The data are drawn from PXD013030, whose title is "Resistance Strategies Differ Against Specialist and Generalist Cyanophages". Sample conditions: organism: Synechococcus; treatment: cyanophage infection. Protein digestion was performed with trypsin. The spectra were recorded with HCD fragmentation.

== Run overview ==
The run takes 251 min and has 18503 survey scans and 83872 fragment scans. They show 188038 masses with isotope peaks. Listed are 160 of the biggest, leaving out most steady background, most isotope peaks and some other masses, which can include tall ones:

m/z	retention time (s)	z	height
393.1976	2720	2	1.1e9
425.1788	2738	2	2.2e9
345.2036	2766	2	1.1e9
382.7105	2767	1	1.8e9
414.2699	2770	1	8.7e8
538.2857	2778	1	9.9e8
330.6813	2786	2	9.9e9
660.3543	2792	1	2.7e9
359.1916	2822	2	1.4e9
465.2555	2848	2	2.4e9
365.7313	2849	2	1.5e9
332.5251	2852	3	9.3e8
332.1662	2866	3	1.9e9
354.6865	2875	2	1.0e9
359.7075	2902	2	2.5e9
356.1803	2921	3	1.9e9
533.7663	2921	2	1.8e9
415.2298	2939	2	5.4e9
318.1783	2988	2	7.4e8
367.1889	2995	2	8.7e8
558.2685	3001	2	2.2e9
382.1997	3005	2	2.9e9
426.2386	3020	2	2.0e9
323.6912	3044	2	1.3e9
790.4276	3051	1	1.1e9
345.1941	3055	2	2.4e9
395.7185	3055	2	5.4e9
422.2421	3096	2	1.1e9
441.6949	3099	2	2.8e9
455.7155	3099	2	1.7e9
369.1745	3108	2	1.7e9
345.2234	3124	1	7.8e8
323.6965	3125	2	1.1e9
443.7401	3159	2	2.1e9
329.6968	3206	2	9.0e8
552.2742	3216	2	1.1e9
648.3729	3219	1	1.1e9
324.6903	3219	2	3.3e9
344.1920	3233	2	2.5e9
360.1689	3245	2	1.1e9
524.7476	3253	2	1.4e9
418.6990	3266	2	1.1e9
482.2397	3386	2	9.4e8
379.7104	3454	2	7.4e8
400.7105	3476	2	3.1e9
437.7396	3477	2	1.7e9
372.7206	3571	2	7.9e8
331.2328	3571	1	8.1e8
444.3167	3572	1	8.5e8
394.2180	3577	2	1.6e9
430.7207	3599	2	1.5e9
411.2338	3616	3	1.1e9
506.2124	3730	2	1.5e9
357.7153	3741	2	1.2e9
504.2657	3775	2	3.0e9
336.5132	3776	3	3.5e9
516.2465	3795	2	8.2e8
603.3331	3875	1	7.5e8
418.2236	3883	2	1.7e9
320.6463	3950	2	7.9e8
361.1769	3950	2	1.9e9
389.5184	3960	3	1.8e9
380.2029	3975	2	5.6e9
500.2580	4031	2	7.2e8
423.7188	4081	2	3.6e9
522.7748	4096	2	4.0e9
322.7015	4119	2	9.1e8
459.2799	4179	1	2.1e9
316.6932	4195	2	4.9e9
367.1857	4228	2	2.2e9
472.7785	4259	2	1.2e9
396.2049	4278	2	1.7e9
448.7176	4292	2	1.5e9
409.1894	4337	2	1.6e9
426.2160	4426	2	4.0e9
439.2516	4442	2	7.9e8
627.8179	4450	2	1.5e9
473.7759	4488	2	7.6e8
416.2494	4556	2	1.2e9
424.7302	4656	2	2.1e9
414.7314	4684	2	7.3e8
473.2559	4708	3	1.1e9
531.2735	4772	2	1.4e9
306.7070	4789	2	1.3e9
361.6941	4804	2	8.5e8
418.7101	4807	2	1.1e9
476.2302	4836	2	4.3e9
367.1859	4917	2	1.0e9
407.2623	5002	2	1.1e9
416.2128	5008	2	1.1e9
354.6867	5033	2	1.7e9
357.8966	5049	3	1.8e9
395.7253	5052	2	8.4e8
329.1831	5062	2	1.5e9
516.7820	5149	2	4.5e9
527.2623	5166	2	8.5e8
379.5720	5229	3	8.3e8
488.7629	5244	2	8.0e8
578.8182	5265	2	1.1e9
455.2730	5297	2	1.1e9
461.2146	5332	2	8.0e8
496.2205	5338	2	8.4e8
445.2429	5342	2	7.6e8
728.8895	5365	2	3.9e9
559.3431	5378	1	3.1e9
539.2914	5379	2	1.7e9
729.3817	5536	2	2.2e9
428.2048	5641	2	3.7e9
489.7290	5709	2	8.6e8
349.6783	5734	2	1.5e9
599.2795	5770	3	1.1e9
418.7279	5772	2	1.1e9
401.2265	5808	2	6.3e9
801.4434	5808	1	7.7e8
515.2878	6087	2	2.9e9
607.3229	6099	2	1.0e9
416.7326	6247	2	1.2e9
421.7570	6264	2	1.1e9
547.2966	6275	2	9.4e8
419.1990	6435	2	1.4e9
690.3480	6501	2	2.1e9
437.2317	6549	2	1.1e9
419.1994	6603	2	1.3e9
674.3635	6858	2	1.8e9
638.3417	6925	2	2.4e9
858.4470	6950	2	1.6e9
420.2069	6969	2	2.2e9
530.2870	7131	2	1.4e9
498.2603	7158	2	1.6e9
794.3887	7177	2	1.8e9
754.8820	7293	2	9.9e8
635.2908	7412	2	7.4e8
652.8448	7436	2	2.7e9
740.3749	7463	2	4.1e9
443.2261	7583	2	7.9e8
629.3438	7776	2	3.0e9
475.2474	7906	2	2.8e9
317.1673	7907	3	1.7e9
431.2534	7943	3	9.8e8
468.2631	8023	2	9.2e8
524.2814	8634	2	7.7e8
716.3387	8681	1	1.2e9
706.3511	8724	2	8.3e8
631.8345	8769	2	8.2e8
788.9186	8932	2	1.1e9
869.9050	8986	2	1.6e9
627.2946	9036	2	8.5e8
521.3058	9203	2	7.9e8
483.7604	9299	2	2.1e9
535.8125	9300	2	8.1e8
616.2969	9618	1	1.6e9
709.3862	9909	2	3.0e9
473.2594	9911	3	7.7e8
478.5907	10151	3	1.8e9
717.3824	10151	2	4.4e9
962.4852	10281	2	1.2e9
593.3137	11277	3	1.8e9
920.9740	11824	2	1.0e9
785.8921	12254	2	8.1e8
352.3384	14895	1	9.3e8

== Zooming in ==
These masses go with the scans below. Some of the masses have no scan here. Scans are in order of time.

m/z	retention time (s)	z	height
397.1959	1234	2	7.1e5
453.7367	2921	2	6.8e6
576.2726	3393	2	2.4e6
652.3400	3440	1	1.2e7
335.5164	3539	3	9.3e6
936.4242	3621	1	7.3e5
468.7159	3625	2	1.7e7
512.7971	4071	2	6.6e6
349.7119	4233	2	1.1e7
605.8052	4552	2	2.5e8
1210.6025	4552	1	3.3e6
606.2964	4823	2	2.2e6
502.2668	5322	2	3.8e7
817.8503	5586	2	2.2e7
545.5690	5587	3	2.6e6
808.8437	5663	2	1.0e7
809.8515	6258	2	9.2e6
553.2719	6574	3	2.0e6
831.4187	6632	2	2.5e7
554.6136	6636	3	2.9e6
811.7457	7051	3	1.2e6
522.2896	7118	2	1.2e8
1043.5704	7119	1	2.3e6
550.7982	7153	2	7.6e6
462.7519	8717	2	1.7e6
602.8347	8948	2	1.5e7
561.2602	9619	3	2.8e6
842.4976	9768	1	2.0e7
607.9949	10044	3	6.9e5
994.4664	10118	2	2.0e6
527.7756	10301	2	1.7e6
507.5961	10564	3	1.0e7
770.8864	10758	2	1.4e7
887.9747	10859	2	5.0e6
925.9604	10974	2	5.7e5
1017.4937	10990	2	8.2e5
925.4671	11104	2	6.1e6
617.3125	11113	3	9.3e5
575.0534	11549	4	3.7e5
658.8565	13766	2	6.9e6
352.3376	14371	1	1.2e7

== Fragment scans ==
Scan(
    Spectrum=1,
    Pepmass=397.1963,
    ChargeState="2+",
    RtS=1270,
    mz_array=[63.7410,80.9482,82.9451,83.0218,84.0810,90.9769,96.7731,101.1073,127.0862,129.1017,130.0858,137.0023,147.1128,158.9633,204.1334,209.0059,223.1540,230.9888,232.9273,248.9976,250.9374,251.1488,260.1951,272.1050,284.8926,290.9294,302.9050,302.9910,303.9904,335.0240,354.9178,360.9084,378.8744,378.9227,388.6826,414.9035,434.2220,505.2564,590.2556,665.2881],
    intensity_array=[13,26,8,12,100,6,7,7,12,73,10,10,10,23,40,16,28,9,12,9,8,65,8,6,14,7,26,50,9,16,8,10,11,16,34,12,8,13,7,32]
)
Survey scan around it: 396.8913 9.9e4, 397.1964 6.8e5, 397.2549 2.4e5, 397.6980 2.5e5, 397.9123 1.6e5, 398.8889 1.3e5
Best hit: KC[+57.0215]ATEGK (0.99)
Ions assigned: {"84.0810": "imm K-NH3", "101.1073": "a1", "129.1017": "y1-H2O", "130.0858": "y1-NH3", "147.1128": "y1", "204.1334": "y2", "272.1050": "b2-NH3", "388.6826": "precursor-NH3^2", "434.2220": "y4", "505.2564": "y5", "590.2556": "b5", "665.2881": "y6"}

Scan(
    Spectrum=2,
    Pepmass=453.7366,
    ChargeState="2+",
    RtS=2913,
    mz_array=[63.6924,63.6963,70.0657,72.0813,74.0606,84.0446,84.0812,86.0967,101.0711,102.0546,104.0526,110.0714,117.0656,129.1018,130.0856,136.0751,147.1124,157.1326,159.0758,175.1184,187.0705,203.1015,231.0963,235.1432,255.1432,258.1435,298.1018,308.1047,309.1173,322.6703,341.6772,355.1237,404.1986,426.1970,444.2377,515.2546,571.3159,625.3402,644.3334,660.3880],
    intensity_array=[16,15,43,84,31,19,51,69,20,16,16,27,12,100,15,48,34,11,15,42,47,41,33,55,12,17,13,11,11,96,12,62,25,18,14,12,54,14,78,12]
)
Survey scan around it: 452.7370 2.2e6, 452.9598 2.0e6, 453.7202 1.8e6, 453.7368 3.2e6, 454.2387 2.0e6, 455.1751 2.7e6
Best hit: VYPKEDR (0.80)
Ions assigned: {"70.0657": "imm P", "72.0813": "imm V", "84.0446": "imm E-H2O", "84.0812": "imm K-NH3", "102.0546": "imm E", "136.0751": "imm Y", "175.1184": "y1", "235.1432": "a2", "322.6703": "y5^2", "404.1986": "y6^2", "644.3334": "y5"}

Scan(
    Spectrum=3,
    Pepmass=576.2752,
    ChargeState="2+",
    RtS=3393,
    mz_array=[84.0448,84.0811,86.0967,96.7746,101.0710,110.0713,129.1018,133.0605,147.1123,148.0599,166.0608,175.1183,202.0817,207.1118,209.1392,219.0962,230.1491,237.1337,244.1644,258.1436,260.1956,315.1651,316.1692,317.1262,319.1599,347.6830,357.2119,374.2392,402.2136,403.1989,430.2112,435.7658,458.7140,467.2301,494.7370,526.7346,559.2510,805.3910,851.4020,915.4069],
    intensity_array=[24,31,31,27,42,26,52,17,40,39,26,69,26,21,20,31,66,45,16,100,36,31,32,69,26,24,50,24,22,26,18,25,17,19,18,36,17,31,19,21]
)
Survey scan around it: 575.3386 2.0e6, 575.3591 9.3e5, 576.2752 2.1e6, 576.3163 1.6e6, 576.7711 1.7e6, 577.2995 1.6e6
Best hit: TPHGVNAQQAE (0.45)
Ions assigned: {"84.0448": "imm E-H2O", "101.0710": "imm Q", "110.0713": "imm H", "148.0599": "y1", "219.0962": "y2", "403.1989": "b8^2", "458.7140": "b9-NH3^2", "467.2301": "b9^2", "805.3910": "b8"}

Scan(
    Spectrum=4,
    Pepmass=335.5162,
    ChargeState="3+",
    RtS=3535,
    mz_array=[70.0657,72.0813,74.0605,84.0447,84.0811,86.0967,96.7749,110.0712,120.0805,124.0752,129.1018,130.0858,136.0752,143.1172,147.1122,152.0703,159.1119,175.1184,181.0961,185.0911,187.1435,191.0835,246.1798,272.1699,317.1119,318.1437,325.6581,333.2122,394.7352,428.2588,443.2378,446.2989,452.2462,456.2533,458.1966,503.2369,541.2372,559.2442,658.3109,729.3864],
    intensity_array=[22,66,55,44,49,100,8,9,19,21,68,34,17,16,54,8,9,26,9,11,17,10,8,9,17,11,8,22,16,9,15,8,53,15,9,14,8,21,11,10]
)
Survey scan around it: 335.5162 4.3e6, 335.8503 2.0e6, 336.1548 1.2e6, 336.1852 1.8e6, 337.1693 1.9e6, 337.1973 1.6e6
Best hit: TDRGELSVK (0.99)
Ions assigned: {"72.0813": "imm V", "74.0605": "y1^2", "84.0447": "imm E-H2O", "84.0811": "imm K-NH3", "86.0967": "imm L/I", "129.1018": "y1-H2O", "130.0858": "y1-NH3", "147.1122": "y1", "246.1798": "y2", "333.2122": "y3", "394.7352": "y7^2", "443.2378": "y8-H2O^2", "446.2989": "y4", "452.2462": "y8^2", "456.2533": "RGEL internal", "458.1966": "DRGE internal", "541.2372": "b5-H2O", "559.2442": "b5"}

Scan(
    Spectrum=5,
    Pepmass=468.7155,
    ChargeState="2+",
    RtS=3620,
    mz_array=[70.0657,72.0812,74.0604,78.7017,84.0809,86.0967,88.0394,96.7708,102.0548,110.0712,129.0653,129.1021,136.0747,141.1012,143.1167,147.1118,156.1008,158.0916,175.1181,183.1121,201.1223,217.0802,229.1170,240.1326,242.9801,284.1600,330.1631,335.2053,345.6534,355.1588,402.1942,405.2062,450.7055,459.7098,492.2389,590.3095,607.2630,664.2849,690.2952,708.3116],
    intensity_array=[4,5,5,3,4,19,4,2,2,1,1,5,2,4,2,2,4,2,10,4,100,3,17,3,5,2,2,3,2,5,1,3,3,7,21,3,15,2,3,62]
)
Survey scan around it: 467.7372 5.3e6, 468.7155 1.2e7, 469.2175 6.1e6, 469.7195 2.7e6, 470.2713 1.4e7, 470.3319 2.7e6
Best hit: DITDSTER (0.99)
Ions assigned: {"74.0604": "imm T", "86.0967": "imm L/I", "88.0394": "a1", "102.0548": "imm E", "158.0916": "y1-NH3", "175.1181": "y1", "201.1223": "a2", "217.0802": "TD internal", "229.1170": "b2", "330.1631": "b3", "345.6534": "y6-H2O^2", "402.1942": "y7-H2O^2", "405.2062": "y3", "459.7098": "precursor-H2O^2", "492.2389": "y4", "607.2630": "y5", "690.2952": "y6-H2O", "708.3116": "y6"}

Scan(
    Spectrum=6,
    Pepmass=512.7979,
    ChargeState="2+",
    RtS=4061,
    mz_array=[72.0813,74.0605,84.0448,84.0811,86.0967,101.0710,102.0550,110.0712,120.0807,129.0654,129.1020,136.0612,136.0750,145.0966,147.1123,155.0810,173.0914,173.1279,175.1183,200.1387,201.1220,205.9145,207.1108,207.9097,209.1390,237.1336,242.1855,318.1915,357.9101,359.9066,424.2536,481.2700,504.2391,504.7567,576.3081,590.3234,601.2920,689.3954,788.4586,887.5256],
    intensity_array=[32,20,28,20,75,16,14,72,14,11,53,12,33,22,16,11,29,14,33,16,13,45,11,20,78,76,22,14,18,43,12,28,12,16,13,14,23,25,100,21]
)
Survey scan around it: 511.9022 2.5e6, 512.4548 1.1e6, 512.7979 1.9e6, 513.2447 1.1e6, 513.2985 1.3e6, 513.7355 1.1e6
Best hit: HVVITSVNR (0.99)
Ions assigned: {"72.0813": "imm V", "74.0605": "imm T", "86.0967": "imm L/I", "110.0712": "imm H", "175.1183": "y1", "209.1390": "a2", "237.1336": "b2", "318.1915": "b3-H2O", "576.3081": "y5", "689.3954": "y6", "788.4586": "y7", "887.5256": "y8"}

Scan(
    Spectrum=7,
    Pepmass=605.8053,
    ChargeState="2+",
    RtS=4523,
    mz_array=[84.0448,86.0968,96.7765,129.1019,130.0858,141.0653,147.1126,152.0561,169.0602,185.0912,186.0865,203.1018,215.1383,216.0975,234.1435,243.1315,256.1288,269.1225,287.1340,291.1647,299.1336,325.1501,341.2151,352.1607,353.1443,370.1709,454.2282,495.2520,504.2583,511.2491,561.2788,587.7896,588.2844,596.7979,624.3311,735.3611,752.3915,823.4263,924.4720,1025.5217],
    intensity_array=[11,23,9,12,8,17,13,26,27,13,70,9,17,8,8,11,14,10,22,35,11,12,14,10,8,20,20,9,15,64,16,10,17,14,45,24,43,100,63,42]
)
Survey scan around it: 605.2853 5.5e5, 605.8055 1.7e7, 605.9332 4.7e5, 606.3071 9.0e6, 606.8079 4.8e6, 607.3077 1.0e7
Best hit: ANTTAQIGYGSK (0.99)
Ions assigned: {"84.0448": "imm Q-NH3", "86.0968": "imm L/I", "129.1019": "y1-H2O", "130.0858": "y1-NH3", "147.1126": "y1", "169.0602": "b2-NH3", "185.0912": "TT-H2O internal", "186.0865": "b2", "203.1018": "TT internal", "216.0975": "NT internal", "234.1435": "y2", "269.1225": "b3-H2O", "287.1340": "b3", "291.1647": "y3", "370.1709": "b4-H2O", "454.2282": "y4", "504.2583": "y10-H2O^2", "511.2491": "y5", "561.2788": "y11-H2O^2", "596.7979": "precursor-H2O^2", "624.3311": "y6", "735.3611": "y7-NH3", "752.3915": "y7", "823.4263": "y8", "924.4720": "y9", "1025.5217": "y10"}

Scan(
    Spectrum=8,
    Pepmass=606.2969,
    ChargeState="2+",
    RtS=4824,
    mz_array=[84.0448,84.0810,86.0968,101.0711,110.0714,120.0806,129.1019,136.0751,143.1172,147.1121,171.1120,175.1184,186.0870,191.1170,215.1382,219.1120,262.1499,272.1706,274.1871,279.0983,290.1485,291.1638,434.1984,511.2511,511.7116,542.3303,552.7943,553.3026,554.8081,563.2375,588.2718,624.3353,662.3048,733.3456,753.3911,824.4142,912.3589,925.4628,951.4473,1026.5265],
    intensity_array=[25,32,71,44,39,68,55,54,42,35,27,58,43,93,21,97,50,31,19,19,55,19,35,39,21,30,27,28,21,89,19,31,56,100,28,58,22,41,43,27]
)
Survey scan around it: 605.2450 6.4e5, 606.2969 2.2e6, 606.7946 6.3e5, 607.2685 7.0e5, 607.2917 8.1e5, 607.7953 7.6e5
Against scan 7, this peptide measures about 0.98 Da heavier. The peaks in common include that scan's b2, y1, y3, y5 and y6. Shifted by that mass: that scan's y7 to 753.3911, y8 to 824.4142, y9 to 925.4628, y10 to 1026.5265.
Best hit: ANTTAQ[+0.9840]IGYGSK (0.99)
Ions assigned: {"84.0810": "imm K-NH3", "86.0968": "imm L/I", "129.1019": "y1-H2O", "136.0751": "imm Y", "147.1121": "y1", "186.0870": "b2", "291.1638": "y3", "511.2511": "y5", "588.2718": "b6", "624.3353": "y6", "753.3911": "y7", "824.4142": "y8", "925.4628": "y9", "1026.5265": "y10"}

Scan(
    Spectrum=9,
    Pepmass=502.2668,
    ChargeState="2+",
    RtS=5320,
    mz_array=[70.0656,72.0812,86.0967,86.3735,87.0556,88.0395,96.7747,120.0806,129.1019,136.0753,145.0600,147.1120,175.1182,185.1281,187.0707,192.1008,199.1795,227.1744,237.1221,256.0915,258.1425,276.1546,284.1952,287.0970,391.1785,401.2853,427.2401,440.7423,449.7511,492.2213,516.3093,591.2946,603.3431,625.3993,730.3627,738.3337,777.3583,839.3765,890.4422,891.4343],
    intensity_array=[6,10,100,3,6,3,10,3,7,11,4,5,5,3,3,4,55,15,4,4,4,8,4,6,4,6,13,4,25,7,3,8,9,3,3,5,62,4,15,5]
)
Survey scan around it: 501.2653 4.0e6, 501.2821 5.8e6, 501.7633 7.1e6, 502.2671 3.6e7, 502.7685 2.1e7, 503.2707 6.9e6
Best hit: ILGEVTDEK (0.99)
Ions assigned: {"72.0812": "imm V", "86.0967": "imm L/I", "88.0395": "imm D", "129.1019": "y1-H2O", "147.1120": "y1", "187.0707": "GE internal", "199.1795": "a2", "227.1744": "b2", "258.1425": "y2-H2O", "276.1546": "y2", "284.1952": "b3", "391.1785": "y3", "591.2946": "y5", "777.3583": "y7", "890.4422": "y8"}

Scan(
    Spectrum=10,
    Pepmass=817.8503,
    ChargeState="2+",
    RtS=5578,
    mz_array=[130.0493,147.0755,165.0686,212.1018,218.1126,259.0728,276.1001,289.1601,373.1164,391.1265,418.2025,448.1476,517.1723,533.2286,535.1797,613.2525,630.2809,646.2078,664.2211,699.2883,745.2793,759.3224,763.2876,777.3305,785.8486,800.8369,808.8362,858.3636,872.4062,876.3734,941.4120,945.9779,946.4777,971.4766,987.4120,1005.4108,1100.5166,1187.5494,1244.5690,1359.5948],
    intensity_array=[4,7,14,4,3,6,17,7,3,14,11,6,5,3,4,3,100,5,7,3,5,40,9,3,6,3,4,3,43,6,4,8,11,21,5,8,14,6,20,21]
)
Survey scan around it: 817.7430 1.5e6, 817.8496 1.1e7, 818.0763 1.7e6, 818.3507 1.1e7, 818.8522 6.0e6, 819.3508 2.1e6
Best hit: M[+15.9949]QDGSEVLEPDENR (0.99)
Ions assigned: {"212.1018": "b2-CH4SO", "259.0728": "b2-NH3", "276.1001": "b2", "289.1601": "y2", "373.1164": "b3-H2O", "391.1265": "b3", "418.2025": "y3", "448.1476": "b4", "517.1723": "b5-H2O", "533.2286": "y4", "535.1797": "b5", "613.2525": "y5-NH3", "630.2809": "y5", "646.2078": "b6-H2O", "664.2211": "b6", "699.2883": "b7-CH4SO", "745.2793": "b7-H2O", "759.3224": "y6", "763.2876": "b7", "785.8486": "precursor-CH4SO^2", "808.8362": "precursor-H2O^2", "858.3636": "b8-H2O", "872.4062": "y7", "876.3734": "b8", "941.4120": "b9-CH4SO", "971.4766": "y8", "987.4120": "b9-H2O", "1005.4108": "b9", "1100.5166": "y9", "1187.5494": "y10", "1244.5690": "y11", "1359.5948": "y12"}

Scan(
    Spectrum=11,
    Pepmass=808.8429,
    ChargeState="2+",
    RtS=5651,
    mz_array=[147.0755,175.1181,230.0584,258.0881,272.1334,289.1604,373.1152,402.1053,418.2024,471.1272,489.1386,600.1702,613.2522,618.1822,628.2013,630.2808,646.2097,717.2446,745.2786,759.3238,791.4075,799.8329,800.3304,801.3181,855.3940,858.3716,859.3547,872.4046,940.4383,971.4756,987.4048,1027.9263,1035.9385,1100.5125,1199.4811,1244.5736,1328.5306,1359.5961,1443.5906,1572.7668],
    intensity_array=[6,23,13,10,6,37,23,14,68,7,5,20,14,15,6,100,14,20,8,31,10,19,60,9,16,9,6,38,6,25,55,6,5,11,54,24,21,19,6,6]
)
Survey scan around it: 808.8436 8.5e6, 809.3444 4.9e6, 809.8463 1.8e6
Best hit: no reliable match

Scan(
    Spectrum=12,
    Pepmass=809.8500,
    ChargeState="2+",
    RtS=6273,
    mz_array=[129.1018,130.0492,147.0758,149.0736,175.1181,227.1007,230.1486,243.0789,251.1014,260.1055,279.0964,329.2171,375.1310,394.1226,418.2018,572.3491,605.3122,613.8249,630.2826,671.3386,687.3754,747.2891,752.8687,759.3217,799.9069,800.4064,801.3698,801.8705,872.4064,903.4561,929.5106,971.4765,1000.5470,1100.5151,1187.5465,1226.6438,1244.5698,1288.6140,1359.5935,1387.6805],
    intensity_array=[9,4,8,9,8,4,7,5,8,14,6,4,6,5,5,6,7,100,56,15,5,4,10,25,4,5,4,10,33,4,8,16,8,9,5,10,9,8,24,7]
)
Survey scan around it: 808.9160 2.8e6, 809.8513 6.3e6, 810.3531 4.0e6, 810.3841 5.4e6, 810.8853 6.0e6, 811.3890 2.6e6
Relative to scan 10, this peptide measures about 16.00 Da lighter. The peaks in common include scan 10's y5, y6, y7, y8, y9, y10, y11 and y12. Moved by the same mass: that scan's b2 to 260.1055, b3 to 375.1310, b7 to 747.2891.
Best hit: MQDGSEVLEPDENR (0.99)
Ions assigned: {"175.1181": "y1", "227.1007": "EP internal", "243.0789": "b2-NH3", "260.1055": "b2", "375.1310": "b3", "418.2018": "y3", "630.2826": "y5", "747.2891": "b7", "759.3217": "y6", "872.4064": "y7", "971.4765": "y8", "1100.5151": "y9", "1187.5465": "y10", "1244.5698": "y11", "1359.5935": "y12"}
Likely interfering peptide: DYDPEANKDNVLAR (2+), giving b2 279.0964, b3 394.1226, y5 572.3491, y6 687.3754, y8 929.5106, y9 1000.5470, y11 1226.6438

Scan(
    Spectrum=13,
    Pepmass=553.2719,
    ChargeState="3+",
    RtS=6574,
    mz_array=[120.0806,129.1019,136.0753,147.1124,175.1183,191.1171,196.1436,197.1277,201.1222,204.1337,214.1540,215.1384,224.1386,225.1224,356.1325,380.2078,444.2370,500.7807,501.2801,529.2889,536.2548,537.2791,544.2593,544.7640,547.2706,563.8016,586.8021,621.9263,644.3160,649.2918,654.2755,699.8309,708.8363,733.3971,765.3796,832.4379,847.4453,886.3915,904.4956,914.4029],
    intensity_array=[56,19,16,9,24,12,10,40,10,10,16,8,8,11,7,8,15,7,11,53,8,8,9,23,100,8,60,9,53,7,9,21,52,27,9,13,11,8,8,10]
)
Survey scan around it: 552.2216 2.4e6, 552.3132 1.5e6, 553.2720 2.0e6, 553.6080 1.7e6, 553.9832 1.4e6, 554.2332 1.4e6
Best hit: QLEDN[+0.9840]GIQADRLER (0.99)
Ions assigned: {"175.1183": "y1", "214.1540": "a2", "224.1386": "b2-H2O", "225.1224": "b2-NH3", "380.2078": "y6^2", "444.2370": "y7^2", "500.7807": "y8^2", "529.2889": "y9^2", "547.2706": "precursor-H2O^3", "586.8021": "y10^2", "644.3160": "y11^2", "699.8309": "y12-H2O^2", "708.8363": "y12^2", "765.3796": "y13^2"}

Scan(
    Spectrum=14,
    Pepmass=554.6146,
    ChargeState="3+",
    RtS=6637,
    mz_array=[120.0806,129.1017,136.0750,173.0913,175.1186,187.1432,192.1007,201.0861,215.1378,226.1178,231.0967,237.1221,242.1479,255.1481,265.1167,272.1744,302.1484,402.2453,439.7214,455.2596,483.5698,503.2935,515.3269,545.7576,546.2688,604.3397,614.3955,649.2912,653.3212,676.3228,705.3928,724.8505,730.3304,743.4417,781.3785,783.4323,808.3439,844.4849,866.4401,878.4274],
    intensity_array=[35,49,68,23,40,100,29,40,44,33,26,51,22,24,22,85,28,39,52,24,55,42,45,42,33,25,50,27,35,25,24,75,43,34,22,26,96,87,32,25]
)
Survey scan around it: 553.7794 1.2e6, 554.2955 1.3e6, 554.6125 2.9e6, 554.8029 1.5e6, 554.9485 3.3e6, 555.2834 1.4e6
Best hit: AEIQGVTEETTTGVAR (0.90)
Ions assigned: {"173.0913": "a2", "175.1186": "y1", "201.0861": "b2", "402.2453": "y4", "503.2935": "y5", "604.3397": "y6", "705.3928": "y7"}

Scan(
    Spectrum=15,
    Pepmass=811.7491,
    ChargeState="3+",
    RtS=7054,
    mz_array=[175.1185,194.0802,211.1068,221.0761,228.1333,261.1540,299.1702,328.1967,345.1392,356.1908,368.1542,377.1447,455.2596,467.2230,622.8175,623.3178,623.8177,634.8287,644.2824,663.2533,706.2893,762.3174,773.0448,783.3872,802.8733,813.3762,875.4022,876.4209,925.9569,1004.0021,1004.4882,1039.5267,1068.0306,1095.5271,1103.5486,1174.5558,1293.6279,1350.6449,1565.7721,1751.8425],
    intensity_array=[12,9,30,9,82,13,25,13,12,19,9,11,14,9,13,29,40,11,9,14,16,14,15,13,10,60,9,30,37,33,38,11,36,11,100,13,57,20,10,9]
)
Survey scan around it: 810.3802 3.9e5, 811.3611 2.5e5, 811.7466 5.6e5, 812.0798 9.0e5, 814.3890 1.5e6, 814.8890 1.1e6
Best hit: VQAGAGVVADSK[+57.0215]PTAEYQETLNK (0.40)
Ions assigned: {"211.1068": "b2-NH3", "228.1333": "b2", "261.1540": "y2", "299.1702": "b3", "328.1967": "a4", "356.1908": "b4", "455.2596": "K[+57.0215]PTA internal", "467.2230": "b6-NH3", "783.3872": "y13^2", "876.4209": "y15^2", "925.9569": "y16^2", "1004.0021": "y18^2", "1039.5267": "y19^2", "1068.0306": "y20^2", "1095.5271": "y9", "1103.5486": "y21^2", "1293.6279": "y11", "1565.7721": "y13", "1751.8425": "y15"}

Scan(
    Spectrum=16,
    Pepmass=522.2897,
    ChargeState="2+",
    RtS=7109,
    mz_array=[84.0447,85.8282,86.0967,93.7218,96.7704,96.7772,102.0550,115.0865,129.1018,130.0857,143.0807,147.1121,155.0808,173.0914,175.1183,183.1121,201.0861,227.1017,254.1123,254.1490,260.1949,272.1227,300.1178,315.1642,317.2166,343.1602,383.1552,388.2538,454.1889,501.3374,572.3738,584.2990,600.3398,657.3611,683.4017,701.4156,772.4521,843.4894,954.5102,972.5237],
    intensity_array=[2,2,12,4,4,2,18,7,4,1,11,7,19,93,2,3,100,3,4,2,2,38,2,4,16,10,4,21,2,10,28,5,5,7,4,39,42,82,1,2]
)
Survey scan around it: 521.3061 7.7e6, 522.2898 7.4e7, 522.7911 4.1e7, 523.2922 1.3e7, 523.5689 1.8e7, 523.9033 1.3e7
Best hit: AEAAEAIAGLK (0.99)
Ions assigned: {"84.0447": "imm E-H2O", "86.0967": "imm L/I", "102.0550": "imm E", "115.0865": "AA-CO internal", "129.1018": "y1-H2O", "130.0857": "y1-NH3", "143.0807": "AA internal", "147.1121": "y1", "173.0914": "a2", "201.0861": "b2", "254.1123": "b3-H2O", "260.1949": "y2", "272.1227": "b3", "315.1642": "a4", "317.2166": "y3", "343.1602": "b4", "388.2538": "y4", "454.1889": "b5-H2O", "501.3374": "y5", "572.3738": "y6", "683.4017": "y7-H2O", "701.4156": "y7", "772.4521": "y8", "843.4894": "y9", "972.5237": "y10"}

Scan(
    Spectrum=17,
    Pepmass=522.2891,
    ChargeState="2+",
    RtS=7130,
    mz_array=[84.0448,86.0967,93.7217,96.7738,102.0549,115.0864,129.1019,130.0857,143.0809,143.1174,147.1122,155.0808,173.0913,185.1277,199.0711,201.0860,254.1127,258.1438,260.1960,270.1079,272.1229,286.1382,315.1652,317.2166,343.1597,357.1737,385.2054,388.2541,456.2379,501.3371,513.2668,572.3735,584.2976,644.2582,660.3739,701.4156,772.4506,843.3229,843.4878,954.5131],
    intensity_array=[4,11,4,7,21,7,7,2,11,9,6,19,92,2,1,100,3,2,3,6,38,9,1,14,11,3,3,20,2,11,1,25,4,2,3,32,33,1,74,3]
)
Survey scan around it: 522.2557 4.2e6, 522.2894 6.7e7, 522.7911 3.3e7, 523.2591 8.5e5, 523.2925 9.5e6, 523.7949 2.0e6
The same precursor as scan 16 and at about the same time. The peaks in common include that scan's y2, y3, y4, y5, y6, y7, y8 and y9.
Best hit: AEAAEAIAGLK (0.99)
Ions assigned: {"84.0448": "imm E-H2O", "86.0967": "imm L/I", "102.0549": "imm E", "115.0864": "AA-CO internal", "129.1019": "y1-H2O", "130.0857": "y1-NH3", "143.0809": "AA internal", "147.1122": "y1", "173.0913": "a2", "185.1277": "AI internal", "201.0860": "b2", "254.1127": "b3-H2O", "260.1960": "y2", "272.1229": "b3", "315.1652": "a4", "317.2166": "y3", "343.1597": "b4", "385.2054": "AEAI internal", "388.2541": "y4", "501.3371": "y5", "572.3735": "y6", "701.4156": "y7", "772.4506": "y8", "843.4878": "y9", "954.5131": "y10-H2O"}

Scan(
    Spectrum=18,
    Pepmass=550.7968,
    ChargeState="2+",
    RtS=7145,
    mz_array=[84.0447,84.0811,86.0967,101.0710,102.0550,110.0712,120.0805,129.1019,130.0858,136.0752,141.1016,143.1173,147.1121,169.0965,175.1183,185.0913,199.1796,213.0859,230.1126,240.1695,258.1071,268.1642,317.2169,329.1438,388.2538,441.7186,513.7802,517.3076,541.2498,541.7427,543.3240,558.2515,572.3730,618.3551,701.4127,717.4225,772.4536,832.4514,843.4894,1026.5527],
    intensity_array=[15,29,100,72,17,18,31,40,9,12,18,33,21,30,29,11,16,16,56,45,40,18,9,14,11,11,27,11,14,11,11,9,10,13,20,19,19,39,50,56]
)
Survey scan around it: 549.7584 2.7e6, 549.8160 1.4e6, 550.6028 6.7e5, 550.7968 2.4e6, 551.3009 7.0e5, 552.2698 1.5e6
Best hit: [+57.0215]-AEAAEAIAGLK (0.45) or AE[+57.0215]AAEAIAGLK (0.25)
The fragments leave the site open.
Ions assigned under the best match: {"84.0447": "imm E-H2O", "84.0811": "imm K-NH3", "86.0967": "imm L/I", "101.0710": "a1", "102.0550": "imm E", "129.1019": "y1-H2O", "130.0858": "y1-NH3", "147.1121": "y1", "230.1126": "a2", "258.1071": "b2", "317.2169": "y3", "329.1438": "b3", "388.2538": "y4", "572.3730": "y6", "701.4127": "y7", "772.4536": "y8", "843.4894": "y9"}

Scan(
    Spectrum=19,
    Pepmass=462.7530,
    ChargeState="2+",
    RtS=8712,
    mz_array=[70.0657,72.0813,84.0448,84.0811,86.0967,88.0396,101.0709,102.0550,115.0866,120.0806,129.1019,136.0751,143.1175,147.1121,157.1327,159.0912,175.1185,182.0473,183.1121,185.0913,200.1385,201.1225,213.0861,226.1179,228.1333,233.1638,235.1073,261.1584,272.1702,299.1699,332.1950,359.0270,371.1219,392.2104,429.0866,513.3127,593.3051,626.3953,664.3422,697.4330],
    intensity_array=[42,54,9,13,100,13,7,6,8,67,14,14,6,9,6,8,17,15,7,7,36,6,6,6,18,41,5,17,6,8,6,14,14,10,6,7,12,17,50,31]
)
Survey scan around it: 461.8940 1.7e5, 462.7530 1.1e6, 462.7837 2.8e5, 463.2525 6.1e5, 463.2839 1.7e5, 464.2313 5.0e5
Best hit: FLAMLSSR (0.90)
Ions assigned: {"86.0967": "imm L/I", "120.0806": "imm F", "175.1185": "y1", "183.1121": "LS-H2O internal", "201.1225": "LS internal", "233.1638": "a2", "261.1584": "b2", "332.1950": "b3", "593.3051": "y5", "664.3422": "y6"}

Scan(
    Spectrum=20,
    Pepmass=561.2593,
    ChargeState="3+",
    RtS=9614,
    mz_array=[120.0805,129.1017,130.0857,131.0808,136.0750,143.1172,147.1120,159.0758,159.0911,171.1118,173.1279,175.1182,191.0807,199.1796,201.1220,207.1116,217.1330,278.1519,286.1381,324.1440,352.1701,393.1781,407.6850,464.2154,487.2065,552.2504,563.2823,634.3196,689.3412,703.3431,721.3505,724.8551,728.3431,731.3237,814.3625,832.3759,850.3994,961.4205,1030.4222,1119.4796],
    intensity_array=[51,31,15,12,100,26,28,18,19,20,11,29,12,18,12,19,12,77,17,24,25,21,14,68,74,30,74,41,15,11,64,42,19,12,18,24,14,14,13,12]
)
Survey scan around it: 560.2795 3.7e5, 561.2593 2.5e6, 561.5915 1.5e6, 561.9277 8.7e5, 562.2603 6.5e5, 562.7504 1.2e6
Best hit: YWHPFTESAVADMK (0.99)
Ions assigned: {"120.0805": "imm F", "129.1017": "y1-H2O", "130.0857": "y1-NH3", "131.0808": "SA-CO internal", "136.0750": "imm Y", "143.1172": "AV-CO internal", "147.1120": "y1", "159.0758": "SA internal", "159.0911": "imm W", "171.1118": "AV internal", "278.1519": "y2", "286.1381": "VAD internal", "324.1440": "WH internal", "352.1701": "y7-H2O^2", "393.1781": "y3", "407.6850": "b6-H2O^2", "464.2154": "y4", "487.2065": "b3", "563.2823": "y5", "634.3196": "y6", "703.3431": "y7-H2O", "721.3505": "y7", "731.3237": "b5", "814.3625": "b6-H2O", "832.3759": "b6", "850.3994": "y8", "961.4205": "b7", "1119.4796": "b9"}

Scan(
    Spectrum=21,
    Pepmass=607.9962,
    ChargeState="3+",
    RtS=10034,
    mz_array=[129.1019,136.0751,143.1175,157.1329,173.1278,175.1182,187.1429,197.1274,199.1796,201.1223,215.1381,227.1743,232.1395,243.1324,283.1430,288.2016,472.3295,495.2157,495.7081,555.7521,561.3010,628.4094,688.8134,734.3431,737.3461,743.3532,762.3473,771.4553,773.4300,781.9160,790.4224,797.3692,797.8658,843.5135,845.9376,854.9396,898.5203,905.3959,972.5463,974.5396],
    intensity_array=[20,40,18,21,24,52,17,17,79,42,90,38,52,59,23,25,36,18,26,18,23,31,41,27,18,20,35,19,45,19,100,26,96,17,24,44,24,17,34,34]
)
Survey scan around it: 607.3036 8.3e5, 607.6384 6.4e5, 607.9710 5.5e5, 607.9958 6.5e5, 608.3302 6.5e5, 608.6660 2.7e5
Best hit: IELEDHIENTGVALIR (0.99)
Ions assigned: {"175.1182": "y1", "215.1381": "a2", "243.1324": "b2", "288.2016": "y2", "472.3295": "y4", "495.2157": "LEDH internal", "628.4094": "y6", "737.3461": "b6", "781.9160": "y14-NH3^2", "790.4224": "y14^2", "843.5135": "y8", "845.9376": "y15-H2O^2", "854.9396": "y15^2", "972.5463": "y9"}

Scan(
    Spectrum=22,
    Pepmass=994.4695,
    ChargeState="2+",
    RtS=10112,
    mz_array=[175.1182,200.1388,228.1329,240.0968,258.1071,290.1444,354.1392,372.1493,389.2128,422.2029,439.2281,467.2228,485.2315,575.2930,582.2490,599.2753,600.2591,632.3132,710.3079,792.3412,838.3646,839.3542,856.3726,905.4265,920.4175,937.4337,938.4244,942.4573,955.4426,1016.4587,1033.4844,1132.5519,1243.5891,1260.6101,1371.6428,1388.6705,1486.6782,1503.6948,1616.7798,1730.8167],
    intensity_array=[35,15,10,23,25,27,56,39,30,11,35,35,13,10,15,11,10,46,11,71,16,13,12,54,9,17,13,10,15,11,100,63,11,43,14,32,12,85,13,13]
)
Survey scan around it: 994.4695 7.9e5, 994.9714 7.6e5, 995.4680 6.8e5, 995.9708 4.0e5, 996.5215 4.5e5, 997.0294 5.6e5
Best hit: EQNIDQQVQLC[+57.0215]GWVDR (0.99)
Ions assigned: {"175.1182": "y1", "200.1388": "NI-CO internal", "228.1329": "NI internal", "240.0968": "b2-H2O", "258.1071": "b2", "290.1444": "y2", "354.1392": "b3-H2O", "372.1493": "b3", "389.2128": "y3", "467.2228": "b4-H2O", "485.2315": "b4", "575.2930": "y4", "582.2490": "b5-H2O", "600.2591": "b5", "632.3132": "y5", "710.3079": "b6-H2O", "792.3412": "y6", "838.3646": "b7-H2O", "839.3542": "b7-NH3", "856.3726": "b7", "905.4265": "y7", "937.4337": "b8-H2O", "938.4244": "b8-NH3", "955.4426": "b8", "1016.4587": "y8-NH3", "1033.4844": "y8", "1132.5519": "y9", "1243.5891": "y10-NH3", "1260.6101": "y10", "1371.6428": "y11-NH3", "1388.6705": "y11", "1486.6782": "y12-NH3", "1503.6948": "y12", "1616.7798": "y13", "1730.8167": "y14"}

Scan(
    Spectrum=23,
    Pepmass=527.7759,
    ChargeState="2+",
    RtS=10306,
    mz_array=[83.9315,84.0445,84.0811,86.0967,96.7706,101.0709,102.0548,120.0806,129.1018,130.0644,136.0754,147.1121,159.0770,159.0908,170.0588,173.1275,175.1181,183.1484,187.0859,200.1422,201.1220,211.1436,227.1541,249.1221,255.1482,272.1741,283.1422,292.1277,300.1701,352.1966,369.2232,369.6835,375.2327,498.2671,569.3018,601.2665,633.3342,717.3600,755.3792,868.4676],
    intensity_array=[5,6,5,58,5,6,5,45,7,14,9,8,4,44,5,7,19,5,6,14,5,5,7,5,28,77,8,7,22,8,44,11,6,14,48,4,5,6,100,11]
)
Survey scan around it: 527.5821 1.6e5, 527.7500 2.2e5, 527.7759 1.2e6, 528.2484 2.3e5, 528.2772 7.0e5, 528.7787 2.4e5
Best hit: WLWAEPPR (0.99)
Ions assigned: {"84.0445": "imm E-H2O", "86.0967": "imm L/I", "102.0548": "imm E", "159.0908": "imm W", "175.1181": "y1", "255.1482": "y2-NH3", "272.1741": "y2", "300.1701": "b2", "352.1966": "y3-NH3", "369.2232": "y3", "369.6835": "y6-NH3^2", "498.2671": "y4", "569.3018": "y5", "755.3792": "y6", "868.4676": "y7"}

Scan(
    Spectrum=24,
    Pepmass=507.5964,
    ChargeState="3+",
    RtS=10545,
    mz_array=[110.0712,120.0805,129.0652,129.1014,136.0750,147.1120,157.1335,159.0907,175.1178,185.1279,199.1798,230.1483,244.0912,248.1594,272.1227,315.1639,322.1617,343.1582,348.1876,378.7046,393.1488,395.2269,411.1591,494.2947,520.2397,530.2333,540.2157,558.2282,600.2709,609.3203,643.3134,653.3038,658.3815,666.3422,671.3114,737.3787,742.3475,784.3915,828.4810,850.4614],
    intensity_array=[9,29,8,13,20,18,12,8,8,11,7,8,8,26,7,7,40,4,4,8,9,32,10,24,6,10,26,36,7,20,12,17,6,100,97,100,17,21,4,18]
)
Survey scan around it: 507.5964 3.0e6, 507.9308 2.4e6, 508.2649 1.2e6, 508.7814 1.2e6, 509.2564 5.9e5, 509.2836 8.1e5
Best hit: [+57.0215]-AGREEALMQRFR (0.20) or AGRE[+57.0215]EALMQRFR (0.05) or AGREE[+57.0215]ALMQRFR (0.05)
The fragments leave the site open.
Ions assigned under the best match: {"120.0805": "imm F", "129.0652": "b1", "175.1178": "y1", "600.2709": "b5", "643.3134": "a6", "653.3038": "b6-H2O", "671.3114": "b6", "737.3787": "y5", "784.3915": "b7", "850.4614": "y6"}

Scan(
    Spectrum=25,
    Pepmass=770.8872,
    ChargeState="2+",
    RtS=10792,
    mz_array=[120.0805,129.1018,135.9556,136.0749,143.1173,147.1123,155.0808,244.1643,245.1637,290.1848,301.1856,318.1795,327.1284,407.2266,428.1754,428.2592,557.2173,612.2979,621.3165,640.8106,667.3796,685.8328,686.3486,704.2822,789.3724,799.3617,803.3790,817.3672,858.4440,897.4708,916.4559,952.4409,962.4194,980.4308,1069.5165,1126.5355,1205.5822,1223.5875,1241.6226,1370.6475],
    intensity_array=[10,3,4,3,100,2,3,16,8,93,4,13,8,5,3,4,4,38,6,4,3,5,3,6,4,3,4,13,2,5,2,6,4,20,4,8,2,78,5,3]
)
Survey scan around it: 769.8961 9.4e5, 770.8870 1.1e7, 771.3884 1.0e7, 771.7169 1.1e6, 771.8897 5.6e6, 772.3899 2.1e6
Best hit: DALPDLLNTC[+57.0215]PVGR (0.90)
Ions assigned: {"428.2592": "y4", "621.3165": "y11^2", "803.3790": "y7", "916.4559": "y8", "1241.6226": "y11"}

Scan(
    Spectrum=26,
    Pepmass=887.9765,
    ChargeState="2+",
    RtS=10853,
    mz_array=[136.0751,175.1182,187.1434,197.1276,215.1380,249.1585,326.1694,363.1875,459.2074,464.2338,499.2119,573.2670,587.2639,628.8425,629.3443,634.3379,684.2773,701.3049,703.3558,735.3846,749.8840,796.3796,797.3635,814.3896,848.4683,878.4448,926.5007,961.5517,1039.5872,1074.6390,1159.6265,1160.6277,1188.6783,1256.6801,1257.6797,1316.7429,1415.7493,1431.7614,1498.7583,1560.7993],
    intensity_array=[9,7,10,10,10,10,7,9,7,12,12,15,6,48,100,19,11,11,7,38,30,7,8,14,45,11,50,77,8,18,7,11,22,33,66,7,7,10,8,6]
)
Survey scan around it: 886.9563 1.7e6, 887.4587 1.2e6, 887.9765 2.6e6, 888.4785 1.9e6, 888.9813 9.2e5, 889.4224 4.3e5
Best hit: LTEDQNIIITGLTSEK (0.99)
Ions assigned: {"187.1434": "a2", "197.1276": "b2-H2O", "215.1380": "b2", "326.1694": "b3-H2O", "363.1875": "y3", "459.2074": "b4", "464.2338": "y4", "587.2639": "b5", "634.3379": "y6", "684.2773": "b6-NH3", "701.3049": "b6", "735.3846": "y7", "796.3796": "b7-H2O", "797.3635": "b7-NH3", "814.3896": "b7", "848.4683": "y8", "961.5517": "y9", "1074.6390": "y10", "1188.6783": "y11", "1316.7429": "y12", "1431.7614": "y13", "1560.7993": "y14"}

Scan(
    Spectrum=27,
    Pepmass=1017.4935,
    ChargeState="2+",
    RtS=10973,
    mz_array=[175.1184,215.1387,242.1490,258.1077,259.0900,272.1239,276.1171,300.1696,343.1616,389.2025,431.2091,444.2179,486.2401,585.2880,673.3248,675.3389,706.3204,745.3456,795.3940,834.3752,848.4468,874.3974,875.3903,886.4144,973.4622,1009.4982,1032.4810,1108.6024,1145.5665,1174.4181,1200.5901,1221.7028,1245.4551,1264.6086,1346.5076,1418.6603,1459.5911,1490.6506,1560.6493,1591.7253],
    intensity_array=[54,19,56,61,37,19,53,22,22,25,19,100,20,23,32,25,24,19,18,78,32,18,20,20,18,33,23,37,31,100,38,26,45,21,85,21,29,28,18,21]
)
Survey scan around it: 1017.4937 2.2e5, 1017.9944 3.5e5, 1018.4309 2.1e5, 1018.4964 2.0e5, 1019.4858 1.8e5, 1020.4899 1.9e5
Best hit: MPSAVGYQPTLGTDVGALQE (0.90)
Ions assigned: {"242.1490": "GAL internal", "258.1077": "y2-H2O", "259.0900": "y2-NH3", "272.1239": "DVG internal", "276.1171": "y2", "343.1616": "DVGA internal", "389.2025": "y3", "486.2401": "b5", "585.2880": "PTLGTD internal", "706.3204": "b7", "834.3752": "b8", "1032.4810": "b10", "1145.5665": "b11", "1418.6603": "b14"}

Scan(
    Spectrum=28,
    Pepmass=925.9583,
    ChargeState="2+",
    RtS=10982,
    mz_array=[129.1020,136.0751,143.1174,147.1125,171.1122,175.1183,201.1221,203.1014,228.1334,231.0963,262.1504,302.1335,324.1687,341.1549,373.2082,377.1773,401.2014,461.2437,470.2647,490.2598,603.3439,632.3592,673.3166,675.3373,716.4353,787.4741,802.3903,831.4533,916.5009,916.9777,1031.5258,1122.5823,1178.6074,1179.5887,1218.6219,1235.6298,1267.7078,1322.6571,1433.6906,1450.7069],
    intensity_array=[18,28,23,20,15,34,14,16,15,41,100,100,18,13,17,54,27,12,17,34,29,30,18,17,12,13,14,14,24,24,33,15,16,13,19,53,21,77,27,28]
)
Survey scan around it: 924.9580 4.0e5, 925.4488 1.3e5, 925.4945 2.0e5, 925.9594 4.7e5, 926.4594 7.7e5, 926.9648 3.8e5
Best hit: TEAVQSGFDEALLLN[+0.9840]SR (0.99)
Ions assigned: {"143.1174": "AV-CO internal", "171.1122": "AV internal", "175.1183": "y1", "203.1014": "a2", "228.1334": "VQ internal", "231.0963": "b2", "262.1504": "y2", "302.1335": "b3", "373.2082": "a4", "377.1773": "y3", "401.2014": "b4", "490.2598": "y4", "603.3439": "y5", "673.3166": "b7", "716.4353": "y6", "787.4741": "y7", "802.3903": "y15-NH3^2", "916.5009": "y8", "1031.5258": "y9", "1178.6074": "y10", "1235.6298": "y11", "1322.6571": "y12", "1433.6906": "y13-NH3", "1450.7069": "y13"}

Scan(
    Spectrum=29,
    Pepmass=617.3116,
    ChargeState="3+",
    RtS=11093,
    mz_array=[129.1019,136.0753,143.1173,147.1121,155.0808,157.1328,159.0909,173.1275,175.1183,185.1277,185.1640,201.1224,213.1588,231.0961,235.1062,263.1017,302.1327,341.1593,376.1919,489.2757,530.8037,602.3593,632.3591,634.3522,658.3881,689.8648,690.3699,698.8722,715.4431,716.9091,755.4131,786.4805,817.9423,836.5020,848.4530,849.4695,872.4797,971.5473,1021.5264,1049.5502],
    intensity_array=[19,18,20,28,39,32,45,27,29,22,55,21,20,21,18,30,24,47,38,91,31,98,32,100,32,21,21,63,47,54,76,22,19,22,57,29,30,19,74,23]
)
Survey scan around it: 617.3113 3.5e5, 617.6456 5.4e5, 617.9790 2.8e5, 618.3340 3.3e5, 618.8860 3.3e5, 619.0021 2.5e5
Relative to scan 28, the neutral mass is about 0.99 Da lighter. Shared peaks include that scan's b2, b3 and y1. Moved by the same mass: that scan's y3 to 376.1919, y4 to 489.2757, y5 to 602.3593, y6 to 715.4431, y7 to 786.4805.
Best hit: TEAVQSGFDEALLLNSR (0.99)
Ions assigned: {"175.1183": "y1", "231.0961": "b2", "302.1327": "b3", "376.1919": "y3", "489.2757": "y4", "602.3593": "y5", "715.4431": "y6", "786.4805": "y7"}

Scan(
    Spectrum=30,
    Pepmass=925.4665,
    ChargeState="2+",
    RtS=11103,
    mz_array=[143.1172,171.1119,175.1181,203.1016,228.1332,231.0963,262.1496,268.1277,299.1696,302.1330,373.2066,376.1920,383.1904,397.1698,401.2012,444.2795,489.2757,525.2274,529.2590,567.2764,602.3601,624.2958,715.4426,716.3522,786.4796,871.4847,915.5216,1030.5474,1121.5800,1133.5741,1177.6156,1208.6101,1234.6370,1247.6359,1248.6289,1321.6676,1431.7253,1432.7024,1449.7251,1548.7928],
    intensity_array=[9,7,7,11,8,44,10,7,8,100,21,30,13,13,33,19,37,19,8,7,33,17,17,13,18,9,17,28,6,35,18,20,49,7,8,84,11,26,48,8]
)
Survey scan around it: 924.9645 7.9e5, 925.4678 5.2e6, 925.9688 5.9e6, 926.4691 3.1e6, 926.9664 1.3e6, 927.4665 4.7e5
The same neutral mass as scan 29, in a different charge state and at about the same time. Shared peaks include that scan's b2, b3, y1, y3, y4, y5, y6 and y7.
Best hit: TEAVQSGFDEALLLNSR (0.99)
Ions assigned: {"143.1172": "AV-CO internal", "171.1119": "AV internal", "175.1181": "y1", "203.1016": "a2", "228.1332": "VQ internal", "231.0963": "b2", "262.1496": "y2", "299.1696": "AVQ internal", "302.1330": "b3", "373.2066": "a4", "376.1920": "y3", "383.1904": "b4-H2O", "401.2012": "b4", "489.2757": "y4", "529.2590": "b5", "602.3601": "y5", "715.4426": "y6", "786.4796": "y7", "915.5216": "y8", "1030.5474": "y9", "1177.6156": "y10", "1234.6370": "y11", "1321.6676": "y12", "1431.7253": "y13-H2O", "1432.7024": "y13-NH3", "1449.7251": "y13", "1548.7928": "y14"}

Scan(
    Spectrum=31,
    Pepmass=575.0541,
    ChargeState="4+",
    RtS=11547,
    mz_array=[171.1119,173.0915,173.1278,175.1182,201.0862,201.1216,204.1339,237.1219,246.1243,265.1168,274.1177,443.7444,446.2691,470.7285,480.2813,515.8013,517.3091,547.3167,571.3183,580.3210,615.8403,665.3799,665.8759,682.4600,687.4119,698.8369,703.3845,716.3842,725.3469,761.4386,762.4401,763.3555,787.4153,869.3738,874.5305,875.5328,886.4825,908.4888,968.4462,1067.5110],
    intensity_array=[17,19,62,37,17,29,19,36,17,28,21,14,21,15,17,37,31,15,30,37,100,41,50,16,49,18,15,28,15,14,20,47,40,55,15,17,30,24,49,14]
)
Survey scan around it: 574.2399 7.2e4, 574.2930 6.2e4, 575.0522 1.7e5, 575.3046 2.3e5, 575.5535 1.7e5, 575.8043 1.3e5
Best hit: GDTPHFDVVVAEASK[+57.0215]GIATVAR (0.40)
Ions assigned: {"171.1119": "VA internal", "173.0915": "AT internal", "173.1278": "TV-CO internal", "175.1182": "y1", "201.0862": "AE internal", "201.1216": "TV internal", "446.2691": "y4", "480.2813": "y9^2", "515.8013": "y10^2", "517.3091": "y5", "571.3183": "y11-H2O^2", "580.3210": "y11^2", "615.8403": "y12^2", "665.3799": "y13^2", "665.8759": "y13^2 M+1", "687.4119": "y7", "869.3738": "b8", "886.4825": "y17-H2O^2", "968.4462": "b9", "1067.5110": "b10"}

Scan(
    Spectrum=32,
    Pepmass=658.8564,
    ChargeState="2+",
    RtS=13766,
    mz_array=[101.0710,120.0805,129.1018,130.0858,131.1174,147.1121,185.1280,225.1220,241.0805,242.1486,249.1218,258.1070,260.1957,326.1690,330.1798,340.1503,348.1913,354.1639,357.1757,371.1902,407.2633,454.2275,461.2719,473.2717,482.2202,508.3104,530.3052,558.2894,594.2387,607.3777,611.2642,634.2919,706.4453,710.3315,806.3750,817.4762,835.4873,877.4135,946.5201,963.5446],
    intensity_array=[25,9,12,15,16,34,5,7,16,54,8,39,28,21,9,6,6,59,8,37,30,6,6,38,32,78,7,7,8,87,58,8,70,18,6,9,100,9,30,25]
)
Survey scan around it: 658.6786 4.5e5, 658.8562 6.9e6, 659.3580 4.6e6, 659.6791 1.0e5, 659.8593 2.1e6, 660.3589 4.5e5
Best hit: [-17.0265]-QELQEVVTFLK (0.99)
Ions assigned: {"101.0710": "imm Q", "120.0805": "imm F", "129.1018": "y1-H2O", "130.0858": "y1-NH3", "147.1121": "y1", "241.0805": "b2", "242.1486": "LQ internal", "249.1218": "TF internal", "258.1070": "QE internal", "260.1957": "y2", "326.1690": "a3", "330.1798": "VTF-H2O internal", "348.1913": "VTF internal", "354.1639": "b3", "357.1757": "QEV internal", "371.1902": "ELQ internal", "407.2633": "y3", "454.2275": "a4", "461.2719": "VTFL internal", "473.2717": "y8-H2O^2", "482.2202": "b4", "508.3104": "y4", "530.3052": "y9-NH3^2", "594.2387": "b5-NH3", "607.3777": "y5", "611.2642": "b5", "706.4453": "y6", "710.3315": "b6", "817.4762": "y7-H2O", "835.4873": "y7", "946.5201": "y8-NH3", "963.5446": "y8"}

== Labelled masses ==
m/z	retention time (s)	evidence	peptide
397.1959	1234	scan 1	KC[+57.0215]ATEGK
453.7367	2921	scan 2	VYPKEDR (uncertain)
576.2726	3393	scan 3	TPHGVNAQQAE (only a guess)
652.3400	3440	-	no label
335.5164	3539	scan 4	TDRGELSVK
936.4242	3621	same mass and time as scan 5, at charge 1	DITDSTER
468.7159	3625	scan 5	DITDSTER
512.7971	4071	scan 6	HVVITSVNR
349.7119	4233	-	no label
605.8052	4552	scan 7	ANTTAQIGYGSK
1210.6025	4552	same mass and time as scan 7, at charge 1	ANTTAQIGYGSK
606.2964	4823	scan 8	ANTTAQ[+0.9840]IGYGSK
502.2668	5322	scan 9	ILGEVTDEK
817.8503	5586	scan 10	M[+15.9949]QDGSEVLEPDENR
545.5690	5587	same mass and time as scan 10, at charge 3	M[+15.9949]QDGSEVLEPDENR
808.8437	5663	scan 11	no label
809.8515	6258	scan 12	MQDGSEVLEPDENR
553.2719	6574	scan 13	QLEDN[+0.9840]GIQADRLER
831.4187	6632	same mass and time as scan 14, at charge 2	AEIQGVTEETTTGVAR
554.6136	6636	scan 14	AEIQGVTEETTTGVAR
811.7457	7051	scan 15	VQAGAGVVADSK[+57.0215]PTAEYQETLNK (only a guess)
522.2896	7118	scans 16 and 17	AEAAEAIAGLK
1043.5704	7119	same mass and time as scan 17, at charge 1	AEAAEAIAGLK
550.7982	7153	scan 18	[+57.0215]-AEAAEAIAGLK (only a guess)
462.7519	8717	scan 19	FLAMLSSR
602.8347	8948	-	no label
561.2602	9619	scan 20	YWHPFTESAVADMK
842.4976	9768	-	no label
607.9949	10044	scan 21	IELEDHIENTGVALIR
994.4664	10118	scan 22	EQNIDQQVQLC[+57.0215]GWVDR
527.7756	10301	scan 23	WLWAEPPR
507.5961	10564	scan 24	[+57.0215]-AGREEALMQRFR (only a guess)
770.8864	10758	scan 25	DALPDLLNTC[+57.0215]PVGR
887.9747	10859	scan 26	LTEDQNIIITGLTSEK
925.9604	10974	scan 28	TEAVQSGFDEALLLN[+0.9840]SR
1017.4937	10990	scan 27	MPSAVGYQPTLGTDVGALQE
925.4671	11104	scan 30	TEAVQSGFDEALLLNSR
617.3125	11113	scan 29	TEAVQSGFDEALLLNSR
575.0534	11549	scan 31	GDTPHFDVVVAEASK[+57.0215]GIATVAR (only a guess)
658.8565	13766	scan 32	[-17.0265]-QELQEVVTFLK
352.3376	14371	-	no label